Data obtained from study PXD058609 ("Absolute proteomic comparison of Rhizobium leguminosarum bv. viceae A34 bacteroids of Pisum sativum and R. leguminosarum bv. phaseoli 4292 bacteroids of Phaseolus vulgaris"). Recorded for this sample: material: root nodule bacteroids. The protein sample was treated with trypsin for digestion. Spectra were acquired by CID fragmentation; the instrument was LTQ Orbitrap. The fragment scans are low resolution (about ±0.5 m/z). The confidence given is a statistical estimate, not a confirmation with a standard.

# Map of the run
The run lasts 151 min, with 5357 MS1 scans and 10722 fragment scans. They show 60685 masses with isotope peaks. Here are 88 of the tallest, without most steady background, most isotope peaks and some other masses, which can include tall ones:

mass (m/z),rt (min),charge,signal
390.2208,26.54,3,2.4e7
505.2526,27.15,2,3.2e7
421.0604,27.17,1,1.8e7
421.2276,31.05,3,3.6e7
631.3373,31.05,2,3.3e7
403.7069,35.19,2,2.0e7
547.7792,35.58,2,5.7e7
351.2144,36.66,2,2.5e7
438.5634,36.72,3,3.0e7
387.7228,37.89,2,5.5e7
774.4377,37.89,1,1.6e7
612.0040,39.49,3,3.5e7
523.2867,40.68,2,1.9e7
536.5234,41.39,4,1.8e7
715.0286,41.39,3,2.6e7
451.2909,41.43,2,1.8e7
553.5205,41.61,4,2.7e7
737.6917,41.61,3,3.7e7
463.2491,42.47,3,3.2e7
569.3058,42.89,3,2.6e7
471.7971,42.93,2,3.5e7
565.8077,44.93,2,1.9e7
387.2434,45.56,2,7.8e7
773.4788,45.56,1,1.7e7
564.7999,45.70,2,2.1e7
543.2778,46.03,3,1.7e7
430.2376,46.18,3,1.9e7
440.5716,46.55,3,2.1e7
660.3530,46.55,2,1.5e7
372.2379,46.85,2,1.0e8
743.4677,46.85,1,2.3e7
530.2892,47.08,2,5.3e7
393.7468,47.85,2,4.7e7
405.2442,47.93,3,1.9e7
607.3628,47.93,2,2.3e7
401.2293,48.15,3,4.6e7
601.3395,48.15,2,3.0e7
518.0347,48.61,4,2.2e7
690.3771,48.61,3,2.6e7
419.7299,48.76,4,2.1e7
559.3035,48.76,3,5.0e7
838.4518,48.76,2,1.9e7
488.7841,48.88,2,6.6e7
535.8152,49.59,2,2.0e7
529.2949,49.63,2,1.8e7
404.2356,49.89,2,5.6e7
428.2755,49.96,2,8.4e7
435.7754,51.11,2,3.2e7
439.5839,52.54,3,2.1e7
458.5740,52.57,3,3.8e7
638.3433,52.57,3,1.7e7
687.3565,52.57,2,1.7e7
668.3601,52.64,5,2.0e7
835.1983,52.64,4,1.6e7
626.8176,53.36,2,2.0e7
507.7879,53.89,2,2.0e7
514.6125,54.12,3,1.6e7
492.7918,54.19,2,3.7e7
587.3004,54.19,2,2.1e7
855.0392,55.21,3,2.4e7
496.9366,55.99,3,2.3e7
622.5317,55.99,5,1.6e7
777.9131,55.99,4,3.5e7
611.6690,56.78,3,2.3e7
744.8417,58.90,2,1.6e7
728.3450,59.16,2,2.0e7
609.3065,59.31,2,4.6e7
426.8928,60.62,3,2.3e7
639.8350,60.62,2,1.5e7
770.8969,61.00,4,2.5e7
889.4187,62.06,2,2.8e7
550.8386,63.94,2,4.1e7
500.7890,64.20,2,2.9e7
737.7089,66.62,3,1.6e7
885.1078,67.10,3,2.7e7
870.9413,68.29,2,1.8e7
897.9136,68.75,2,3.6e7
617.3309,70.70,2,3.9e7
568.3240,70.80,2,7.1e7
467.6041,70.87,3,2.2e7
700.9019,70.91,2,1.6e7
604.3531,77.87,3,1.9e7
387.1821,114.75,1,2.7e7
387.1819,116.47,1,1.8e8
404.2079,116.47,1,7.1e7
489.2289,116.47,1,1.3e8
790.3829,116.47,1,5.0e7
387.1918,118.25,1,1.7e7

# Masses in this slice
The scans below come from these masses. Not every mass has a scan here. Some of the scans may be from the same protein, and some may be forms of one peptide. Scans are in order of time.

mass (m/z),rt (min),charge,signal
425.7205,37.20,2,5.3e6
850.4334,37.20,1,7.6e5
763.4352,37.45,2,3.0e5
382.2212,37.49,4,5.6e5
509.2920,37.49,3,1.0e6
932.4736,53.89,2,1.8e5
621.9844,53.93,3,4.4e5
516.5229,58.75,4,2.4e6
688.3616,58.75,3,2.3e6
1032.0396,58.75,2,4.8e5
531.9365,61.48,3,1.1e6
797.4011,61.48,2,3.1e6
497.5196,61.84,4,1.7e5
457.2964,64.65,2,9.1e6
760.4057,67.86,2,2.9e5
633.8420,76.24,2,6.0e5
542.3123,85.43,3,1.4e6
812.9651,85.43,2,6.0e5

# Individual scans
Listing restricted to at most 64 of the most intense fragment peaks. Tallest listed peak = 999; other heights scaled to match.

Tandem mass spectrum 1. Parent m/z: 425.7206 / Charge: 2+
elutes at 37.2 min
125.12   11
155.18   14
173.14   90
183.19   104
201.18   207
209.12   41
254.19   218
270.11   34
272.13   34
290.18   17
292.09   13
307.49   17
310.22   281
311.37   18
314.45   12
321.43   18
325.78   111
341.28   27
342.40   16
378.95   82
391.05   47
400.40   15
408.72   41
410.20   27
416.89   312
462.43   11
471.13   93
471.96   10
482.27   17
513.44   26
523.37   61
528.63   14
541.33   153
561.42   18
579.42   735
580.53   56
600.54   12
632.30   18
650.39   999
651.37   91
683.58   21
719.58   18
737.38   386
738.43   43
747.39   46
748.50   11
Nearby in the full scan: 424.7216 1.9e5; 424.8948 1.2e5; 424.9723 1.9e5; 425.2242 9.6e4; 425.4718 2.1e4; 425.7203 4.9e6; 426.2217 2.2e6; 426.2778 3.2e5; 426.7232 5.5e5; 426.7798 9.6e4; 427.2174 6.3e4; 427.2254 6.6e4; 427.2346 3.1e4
Ions assigned: 310.22 [y2+]; 579.42 [y5+]; 650.39 [y6+]; 325.78 [y6++]; 737.38 [y7+]; 201.18 [b2+]; 272.13 [b3+]; 541.33 [b6+]; 183.19 [b2-H2O+]; 254.19 [b3-H2O+]; 523.37 [b6-H2O+]; 173.14 [a2+]; 341.28 [a4+]; 416.89 [p-H2O++]; 580.53 [y5+ iso1]; 651.37 [y6+ iso1]; 738.43 [y7+ iso1]
Proposed peptides: {"ISAPGDYK": 0.99}
Protein: Alkaline phosphatase (ELH90_26635, A0A7M3E1X0)

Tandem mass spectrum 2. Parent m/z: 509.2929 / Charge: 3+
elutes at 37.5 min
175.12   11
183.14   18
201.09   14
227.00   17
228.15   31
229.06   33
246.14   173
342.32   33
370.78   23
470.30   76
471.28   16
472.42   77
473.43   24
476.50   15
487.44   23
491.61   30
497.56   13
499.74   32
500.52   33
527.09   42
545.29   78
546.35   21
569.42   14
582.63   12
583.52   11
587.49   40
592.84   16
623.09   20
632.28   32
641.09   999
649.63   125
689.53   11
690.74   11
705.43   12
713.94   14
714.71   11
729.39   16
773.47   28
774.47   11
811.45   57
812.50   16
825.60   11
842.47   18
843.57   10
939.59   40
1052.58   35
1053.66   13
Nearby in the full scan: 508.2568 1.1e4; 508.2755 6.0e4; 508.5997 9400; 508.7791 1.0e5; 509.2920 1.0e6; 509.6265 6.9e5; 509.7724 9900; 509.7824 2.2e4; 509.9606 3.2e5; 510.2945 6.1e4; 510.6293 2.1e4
Ions assigned: 246.14 [y2+]; 587.49 [y5+]; 649.63 [y11++]; 342.32 [b3+]; 811.45 [b7+]; 939.59 [b8+]; 470.30 [b8++]; 641.09 [b11++]; 228.15 [y2-H2O+]; 1052.58 [y9-H2O+]; 812.50 [b7+ iso1]; 1053.66 [y9-H2O+ iso1]
Proposed peptides: {"VELNKQVKPEDVK": 0.99}
Protein: Alkaline phosphatase (ELH90_26635, A0A7M3E1X0)

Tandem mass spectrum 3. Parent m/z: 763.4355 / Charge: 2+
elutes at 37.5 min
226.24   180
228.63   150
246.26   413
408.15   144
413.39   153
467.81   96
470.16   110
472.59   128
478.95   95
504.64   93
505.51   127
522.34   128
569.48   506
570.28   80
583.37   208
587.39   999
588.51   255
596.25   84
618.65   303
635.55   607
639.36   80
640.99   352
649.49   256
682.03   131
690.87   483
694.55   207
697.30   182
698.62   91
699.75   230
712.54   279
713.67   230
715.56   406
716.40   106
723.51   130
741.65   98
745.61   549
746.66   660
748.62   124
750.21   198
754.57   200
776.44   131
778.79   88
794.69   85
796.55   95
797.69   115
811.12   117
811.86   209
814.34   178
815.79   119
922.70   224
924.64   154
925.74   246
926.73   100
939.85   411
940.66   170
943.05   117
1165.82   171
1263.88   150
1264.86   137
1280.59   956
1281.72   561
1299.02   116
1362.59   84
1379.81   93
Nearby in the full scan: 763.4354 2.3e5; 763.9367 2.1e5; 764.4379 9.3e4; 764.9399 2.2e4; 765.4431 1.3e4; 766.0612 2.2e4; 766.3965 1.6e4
The same neutral mass as scan 2, at another charge and at about the same time. The peaks in common include scan 2's b8+, b11++, y2+, y5+ and y11++.
Ions assigned: 246.26 [y2+]; 587.39 [y5+]; 715.56 [y6+]; 408.15 [y7++]; 649.49 [y11++]; 712.54 [b6+]; 939.85 [b8+]; 1165.82 [b10+]; 640.99 [b11++]; 1379.81 [b12+]; 796.55 [y7-H2O+]; 924.64 [y8-H2O+]; 694.55 [b6-H2O+]; 922.70 [b8-NH3+]; 1263.88 [b11-NH3+]; 754.57 [p-H2O++]; 588.51 [y5+ iso1]; 716.40 [y6+ iso1]; 940.66 [b8+ iso1]; 1264.86 [b11-NH3+ iso1]
Proposed peptides: {"VELNKQVKPEDVK": 0.99}
Protein: Alkaline phosphatase (ELH90_26635, A0A7M3E1X0)

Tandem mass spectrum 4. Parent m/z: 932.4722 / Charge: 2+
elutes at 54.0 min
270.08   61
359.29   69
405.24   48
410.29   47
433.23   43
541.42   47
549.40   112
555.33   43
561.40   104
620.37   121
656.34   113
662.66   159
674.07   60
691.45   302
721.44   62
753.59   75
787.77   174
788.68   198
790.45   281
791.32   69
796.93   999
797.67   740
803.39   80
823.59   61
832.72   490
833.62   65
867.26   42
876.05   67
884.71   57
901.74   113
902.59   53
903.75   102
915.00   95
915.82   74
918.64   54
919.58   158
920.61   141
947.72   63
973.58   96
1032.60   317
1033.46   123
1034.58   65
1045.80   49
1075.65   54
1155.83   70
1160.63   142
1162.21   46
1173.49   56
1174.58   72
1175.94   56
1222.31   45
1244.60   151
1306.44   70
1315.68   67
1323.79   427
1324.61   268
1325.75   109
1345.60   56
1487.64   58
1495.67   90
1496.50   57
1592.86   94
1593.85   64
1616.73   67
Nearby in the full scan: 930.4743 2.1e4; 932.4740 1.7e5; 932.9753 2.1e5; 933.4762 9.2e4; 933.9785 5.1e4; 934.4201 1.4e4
Compared with scan 1, this peptide measures about 1013.50 Da heavier. The peaks in common include that scan's b6+. Shifted by that mass, divided by the ion's charge: that scan's y2+ to 1323.79 (y12+ here), y5+ to 1592.86 (y15+ here), y6++ to 832.72 (y16++ here).
Ions assigned: 549.40 [y5+]; 620.37 [y6+]; 691.45 [y7+]; 790.45 [y8+]; 919.58 [y9+]; 1032.60 [y10+]; 1160.63 [y11+]; 1323.79 [y12+]; 662.66 [y12++]; 1495.67 [y14+]; 1592.86 [y15+]; 796.93 [y15++]; 832.72 [y16++]; 876.05 [y17++]; 541.42 [b6+]; 1244.60 [b12+]; 1315.68 [b13+]; 1616.73 [b16+]; 359.29 [y3-H2O+]; 823.59 [y16-H2O++]; 1155.83 [b11-H2O+]; 791.32 [y8+ iso1]; 1033.46 [y10+ iso1]; 1324.61 [y12+ iso1]; 1496.50 [y14+ iso1]; 1593.85 [y15+ iso1]
Proposed peptides: {"ISAPGDYKIEVAAGDETK": 0.99}
Protein: Alkaline phosphatase (ELH90_26635, A0A7M3E1X0)

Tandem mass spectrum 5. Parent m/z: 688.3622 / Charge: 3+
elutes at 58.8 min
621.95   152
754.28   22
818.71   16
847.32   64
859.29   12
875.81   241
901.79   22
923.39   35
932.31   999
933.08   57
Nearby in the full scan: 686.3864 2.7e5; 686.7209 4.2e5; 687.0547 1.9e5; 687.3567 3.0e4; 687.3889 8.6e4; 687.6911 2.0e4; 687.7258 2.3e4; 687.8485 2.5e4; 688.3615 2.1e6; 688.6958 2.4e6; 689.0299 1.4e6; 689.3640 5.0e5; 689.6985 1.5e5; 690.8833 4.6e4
Ions assigned: 754.28 [y13++]; 847.32 [y15++]; 875.81 [y16++]; 621.95 [y17+++]; 901.79 [b17++]; 932.31 [y8+ or y17++]
Proposed peptides: {"TVLGGEAQFVELEKGKDDK": 0.90}
Protein: Alkaline phosphatase (ELH90_26635, A0A7M3E1X0)

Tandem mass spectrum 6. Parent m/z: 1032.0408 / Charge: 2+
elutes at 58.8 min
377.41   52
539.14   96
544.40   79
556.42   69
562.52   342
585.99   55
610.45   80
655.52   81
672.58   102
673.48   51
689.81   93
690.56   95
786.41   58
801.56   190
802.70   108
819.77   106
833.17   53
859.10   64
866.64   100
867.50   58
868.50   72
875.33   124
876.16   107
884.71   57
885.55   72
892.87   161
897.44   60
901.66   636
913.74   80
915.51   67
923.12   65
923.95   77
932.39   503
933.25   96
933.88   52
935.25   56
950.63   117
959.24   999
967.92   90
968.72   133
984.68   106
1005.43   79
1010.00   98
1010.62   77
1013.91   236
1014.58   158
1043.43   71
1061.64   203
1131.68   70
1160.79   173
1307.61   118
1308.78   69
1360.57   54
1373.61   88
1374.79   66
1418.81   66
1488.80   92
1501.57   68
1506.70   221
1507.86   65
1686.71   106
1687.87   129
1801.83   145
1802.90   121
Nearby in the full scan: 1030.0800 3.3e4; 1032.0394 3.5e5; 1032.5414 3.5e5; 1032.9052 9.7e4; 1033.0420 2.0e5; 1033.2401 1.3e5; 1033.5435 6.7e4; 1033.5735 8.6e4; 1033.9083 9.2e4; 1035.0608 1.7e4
Ions assigned: 562.52 [y5+]; 690.56 [y6+]; 932.39 [y8+]; 1061.64 [y9+]; 1160.79 [y10+]; 1307.61 [y11+]; 1506.70 [y13+]; 1131.68 [b11+]; 1373.61 [b13+]; 1501.57 [b14+]; 1686.71 [b16+]; 1801.83 [b17+]; 901.66 [b17++]; 959.24 [b18++]; 544.40 [y5-H2O+]; 915.51 [y8-NH3+]; 1043.43 [y9-H2O+]; 1418.81 [y12-NH3+]; 1488.80 [y13-H2O+]; 866.64 [y16-H2O++]; 539.14 [b6-H2O+]; 610.45 [b7-H2O+]; 885.55 [b9-H2O+]; 875.33 [y16++ or a9+]; 933.25 [y8+ iso1]; 1308.78 [y11+ iso1]; 1374.79 [b13+ iso1]; 1507.86 [y13+ iso1]; 1687.87 [b16+ iso1]; 1802.90 [b17+ iso1]
Proposed peptides: {"TVLGGEAQFVELEKGKDDK": 0.99}
Protein: Alkaline phosphatase (ELH90_26635, A0A7M3E1X0)

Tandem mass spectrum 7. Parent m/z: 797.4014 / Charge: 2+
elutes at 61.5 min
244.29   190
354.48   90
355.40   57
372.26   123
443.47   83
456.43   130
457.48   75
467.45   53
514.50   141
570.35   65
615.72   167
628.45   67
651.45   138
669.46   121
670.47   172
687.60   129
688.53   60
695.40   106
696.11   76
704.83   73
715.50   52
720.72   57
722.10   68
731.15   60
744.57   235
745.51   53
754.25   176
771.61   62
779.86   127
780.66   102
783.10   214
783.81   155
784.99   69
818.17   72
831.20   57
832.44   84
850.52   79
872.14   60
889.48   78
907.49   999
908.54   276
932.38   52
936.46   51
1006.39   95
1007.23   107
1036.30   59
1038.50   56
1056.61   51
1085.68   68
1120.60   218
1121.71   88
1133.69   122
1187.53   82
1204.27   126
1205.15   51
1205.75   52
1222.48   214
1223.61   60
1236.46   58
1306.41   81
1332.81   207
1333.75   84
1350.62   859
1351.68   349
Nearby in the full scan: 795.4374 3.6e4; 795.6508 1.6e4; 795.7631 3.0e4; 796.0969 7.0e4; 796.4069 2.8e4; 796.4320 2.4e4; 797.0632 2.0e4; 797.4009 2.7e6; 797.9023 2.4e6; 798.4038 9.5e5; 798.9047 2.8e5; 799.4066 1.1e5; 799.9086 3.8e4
Ions assigned: 244.29 [y2+]; 372.26 [y3+]; 443.47 [y4+]; 514.50 [y5+]; 744.57 [y7+]; 907.49 [y8+]; 1006.39 [y9+]; 1120.60 [y10+]; 754.25 [y13++]; 687.60 [b6+]; 850.52 [b7+]; 1222.48 [b11+]; 1350.62 [b12+]; 889.48 [y8-H2O+]; 456.43 [b4-H2O+]; 570.35 [b5-H2O+]; 669.46 [b6-H2O+]; 670.47 [b6-NH3+]; 832.44 [b7-H2O+]; 1133.69 [b10-H2O+]; 1205.75 [b11-NH3+]; 1332.81 [b12-H2O+]; 688.53 [b6+ iso1]; 745.51 [y7+ iso1]; 908.54 [y8+ iso1]; 1121.71 [y10+ iso1]; 1223.61 [b11+ iso1]; 1351.68 [b12+ iso1]
Proposed peptides: {"SVTWNVYETAAQPK": 0.99}
Protein: Alkaline phosphatase (ELH90_26635, A0A7M3E1X0)

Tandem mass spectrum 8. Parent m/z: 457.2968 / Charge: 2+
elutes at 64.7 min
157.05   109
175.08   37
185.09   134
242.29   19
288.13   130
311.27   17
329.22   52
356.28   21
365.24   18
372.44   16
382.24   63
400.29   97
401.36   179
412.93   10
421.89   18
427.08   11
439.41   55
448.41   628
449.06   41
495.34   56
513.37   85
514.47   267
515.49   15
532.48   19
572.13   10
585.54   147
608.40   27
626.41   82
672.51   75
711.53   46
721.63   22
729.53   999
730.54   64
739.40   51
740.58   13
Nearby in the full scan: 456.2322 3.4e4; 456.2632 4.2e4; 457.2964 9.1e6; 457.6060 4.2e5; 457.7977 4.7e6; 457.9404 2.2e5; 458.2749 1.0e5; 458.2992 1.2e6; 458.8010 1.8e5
Ions assigned: 175.08 [y1+]; 288.13 [y2+]; 401.36 [y3+]; 514.47 [y4+]; 585.54 [y5+]; 672.51 [y6+]; 729.53 [y7+]; 185.09 [b2+]; 329.22 [b4+]; 400.29 [b5+]; 513.37 [b6+]; 626.41 [b7+]; 739.40 [b8+]; 356.28 [y7-H2O++]; 311.27 [b4-H2O+]; 382.24 [b5-H2O+]; 495.34 [b6-H2O+]; 608.40 [b7-H2O+]; 721.63 [b8-H2O+]; 157.05 [a2+ or y1-H2O+]; 448.41 [p-H2O++]; 515.49 [y4+ iso1]; 730.54 [y7+ iso1]; 740.58 [b8+ iso1]
Proposed peptides: {"ALGSAILLR": 0.50, "ALGSALLLR": 0.50}
The sequence fits with Ile and with Leu.
Protein: Alkaline phosphatase (ELH90_26635, A0A7M3E1X0)

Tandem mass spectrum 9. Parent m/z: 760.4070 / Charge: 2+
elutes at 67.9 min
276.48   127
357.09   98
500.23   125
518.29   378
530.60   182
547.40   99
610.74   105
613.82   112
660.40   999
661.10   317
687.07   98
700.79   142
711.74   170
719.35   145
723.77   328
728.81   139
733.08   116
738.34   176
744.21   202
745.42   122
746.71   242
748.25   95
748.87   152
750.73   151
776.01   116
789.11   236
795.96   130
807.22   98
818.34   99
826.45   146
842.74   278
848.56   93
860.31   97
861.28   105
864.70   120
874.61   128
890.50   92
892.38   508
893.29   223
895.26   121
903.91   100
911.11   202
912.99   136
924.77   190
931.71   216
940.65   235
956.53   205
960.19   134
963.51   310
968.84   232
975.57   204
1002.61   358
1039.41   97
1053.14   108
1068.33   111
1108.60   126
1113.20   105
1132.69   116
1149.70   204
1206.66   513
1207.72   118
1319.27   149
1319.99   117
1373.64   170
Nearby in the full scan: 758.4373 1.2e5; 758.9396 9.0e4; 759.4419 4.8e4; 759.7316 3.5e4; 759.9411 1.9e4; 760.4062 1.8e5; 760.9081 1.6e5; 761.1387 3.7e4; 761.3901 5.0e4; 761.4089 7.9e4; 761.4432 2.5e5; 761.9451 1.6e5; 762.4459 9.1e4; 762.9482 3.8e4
Compared with scan 6, the neutral mass is about 543.27 Da lighter. Shared peaks include that scan's b13+. Shifted by that mass: that scan's y9+ to 518.29 (y4+ here), y13+ to 963.51 (y8+ here).
Ions assigned: 518.29 [y4+]; 892.38 [y7+]; 963.51 [y8+]; 1149.70 [y10+]; 1206.66 [y11+]; 660.40 [y12++]; 1002.61 [b10+]; 1373.64 [b13+]; 500.23 [y4-H2O+]; 738.34 [b8-H2O+]; 893.29 [y7+ iso1]; 1207.72 [y11+ iso1]
Proposed peptides: {"TVLGGEAQFVELEK": 0.99}
Protein: Alkaline phosphatase (ELH90_26635, A0A7M3E1X0)

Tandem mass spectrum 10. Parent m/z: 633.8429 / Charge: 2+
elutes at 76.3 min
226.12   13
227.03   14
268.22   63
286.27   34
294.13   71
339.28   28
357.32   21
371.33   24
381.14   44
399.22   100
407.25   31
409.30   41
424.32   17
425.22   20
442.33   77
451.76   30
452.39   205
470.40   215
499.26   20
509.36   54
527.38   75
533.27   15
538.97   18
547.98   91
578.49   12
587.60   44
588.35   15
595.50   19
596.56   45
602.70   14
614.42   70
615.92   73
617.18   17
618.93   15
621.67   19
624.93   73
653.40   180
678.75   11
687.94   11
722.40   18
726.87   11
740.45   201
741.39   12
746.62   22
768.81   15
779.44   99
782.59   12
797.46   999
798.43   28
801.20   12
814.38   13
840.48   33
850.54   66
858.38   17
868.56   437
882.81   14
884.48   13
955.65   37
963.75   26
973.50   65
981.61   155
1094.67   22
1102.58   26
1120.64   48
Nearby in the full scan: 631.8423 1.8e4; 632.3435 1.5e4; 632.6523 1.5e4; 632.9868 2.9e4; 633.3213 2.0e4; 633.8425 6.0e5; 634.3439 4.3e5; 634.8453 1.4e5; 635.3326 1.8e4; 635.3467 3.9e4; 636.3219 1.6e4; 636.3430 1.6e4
Ions assigned: 294.13 [y2+]; 409.30 [y3+]; 653.40 [y5+]; 740.45 [y6+]; 797.46 [y7+]; 868.56 [y8+]; 981.61 [y9+]; 1094.67 [y10+]; 547.98 [y10++]; 286.27 [b3+]; 470.40 [b5+]; 527.38 [b6+]; 614.42 [b7+]; 973.50 [b10+]; 1120.64 [b11+]; 779.44 [y7-H2O+]; 850.54 [y8-H2O+]; 268.22 [b3-H2O+]; 452.39 [b5-H2O+]; 509.36 [b6-H2O+]; 840.48 [b9-H2O+]; 955.65 [b10-H2O+]; 1102.58 [b11-H2O+]; 371.33 [a4+]; 442.33 [a5+]; 399.22 [y7++ or b4+]; 624.93 [p-H2O++]; 741.39 [y6+ iso1]; 798.43 [y7+ iso1]
Proposed peptides: {"ATILAGSPFDFK": 0.99}
Protein: Alkaline phosphatase (ELH90_26635, A0A7M3E1X0)

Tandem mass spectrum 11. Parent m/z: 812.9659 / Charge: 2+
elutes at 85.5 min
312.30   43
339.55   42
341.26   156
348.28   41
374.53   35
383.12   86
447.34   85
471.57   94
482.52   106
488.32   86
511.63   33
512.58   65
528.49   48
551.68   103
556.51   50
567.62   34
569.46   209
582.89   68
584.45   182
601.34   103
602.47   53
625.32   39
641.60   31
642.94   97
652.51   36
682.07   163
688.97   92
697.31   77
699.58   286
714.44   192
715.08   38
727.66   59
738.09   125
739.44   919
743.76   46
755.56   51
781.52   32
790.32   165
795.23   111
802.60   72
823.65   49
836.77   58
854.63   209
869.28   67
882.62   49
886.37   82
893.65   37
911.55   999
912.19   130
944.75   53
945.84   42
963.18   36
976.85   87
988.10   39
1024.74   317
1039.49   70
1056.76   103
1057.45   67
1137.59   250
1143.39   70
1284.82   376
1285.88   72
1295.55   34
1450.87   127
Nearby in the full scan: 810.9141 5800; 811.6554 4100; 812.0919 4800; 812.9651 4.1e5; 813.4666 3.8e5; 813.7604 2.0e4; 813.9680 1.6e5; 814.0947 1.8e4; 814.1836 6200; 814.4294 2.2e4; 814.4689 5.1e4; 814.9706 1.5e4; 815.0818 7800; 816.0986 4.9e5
Ions assigned: 312.30 [y2+]; 383.12 [y3+]; 482.52 [y4+]; 569.46 [y5+]; 739.44 [y7+]; 854.63 [y8+]; 911.55 [y9+]; 1024.74 [y10+]; 1137.59 [y11+]; 1284.82 [y12+]; 642.94 [y12++]; 699.58 [y13++]; 341.26 [b3+]; 488.32 [b4+]; 601.34 [b5+]; 714.44 [b6+]; 886.37 [b8+]; 1056.76 [b10+]; 1450.87 [b14+]; 893.65 [y9-H2O+]; 447.34 [y9-H2O++]; 584.45 [b5-NH3+]; 697.31 [b6-NH3+]; 602.47 [b5+ iso1]
Proposed peptides: {"NIIFLLGDGLSVAHR": 0.99}
Protein: Alkaline phosphatase (ELH90_26635, A0A7M3E1X0)

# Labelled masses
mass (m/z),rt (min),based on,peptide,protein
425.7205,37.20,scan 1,ISAPGDYK,Alkaline phosphatase (A0A7M3E1X0)
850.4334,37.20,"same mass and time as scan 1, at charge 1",ISAPGDYK,Alkaline phosphatase (A0A7M3E1X0)
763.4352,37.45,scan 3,VELNKQVKPEDVK,Alkaline phosphatase (A0A7M3E1X0)
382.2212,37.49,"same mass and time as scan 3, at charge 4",VELNKQVKPEDVK,Alkaline phosphatase (A0A7M3E1X0)
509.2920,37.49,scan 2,VELNKQVKPEDVK,Alkaline phosphatase (A0A7M3E1X0)
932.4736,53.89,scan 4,ISAPGDYKIEVAAGDETK,Alkaline phosphatase (A0A7M3E1X0)
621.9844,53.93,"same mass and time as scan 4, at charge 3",ISAPGDYKIEVAAGDETK,Alkaline phosphatase (A0A7M3E1X0)
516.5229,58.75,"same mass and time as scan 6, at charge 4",TVLGGEAQFVELEKGKDDK,Alkaline phosphatase (A0A7M3E1X0)
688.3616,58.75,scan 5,TVLGGEAQFVELEKGKDDK,Alkaline phosphatase (A0A7M3E1X0)
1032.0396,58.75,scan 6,TVLGGEAQFVELEKGKDDK,Alkaline phosphatase (A0A7M3E1X0)
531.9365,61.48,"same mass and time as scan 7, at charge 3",SVTWNVYETAAQPK,Alkaline phosphatase (A0A7M3E1X0)
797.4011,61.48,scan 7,SVTWNVYETAAQPK,Alkaline phosphatase (A0A7M3E1X0)
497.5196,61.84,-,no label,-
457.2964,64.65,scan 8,ALGSAILLR (I or L uncertain),Alkaline phosphatase (A0A7M3E1X0)
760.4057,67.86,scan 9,TVLGGEAQFVELEK,Alkaline phosphatase (A0A7M3E1X0)
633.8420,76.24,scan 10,ATILAGSPFDFK,Alkaline phosphatase (A0A7M3E1X0)
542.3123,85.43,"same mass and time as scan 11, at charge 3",NIIFLLGDGLSVAHR,Alkaline phosphatase (A0A7M3E1X0)
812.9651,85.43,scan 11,NIIFLLGDGLSVAHR,Alkaline phosphatase (A0A7M3E1X0)

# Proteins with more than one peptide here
- Scans 1, 2, 3, 4, 5, 6, 7, 8, 9, 10 and 11: 9 peptides of Alkaline phosphatase (ELH90_26635, A0A7M3E1X0). These scans cover residues 29-53, 63-90, 94-125 and 128-142 of its 584 residues.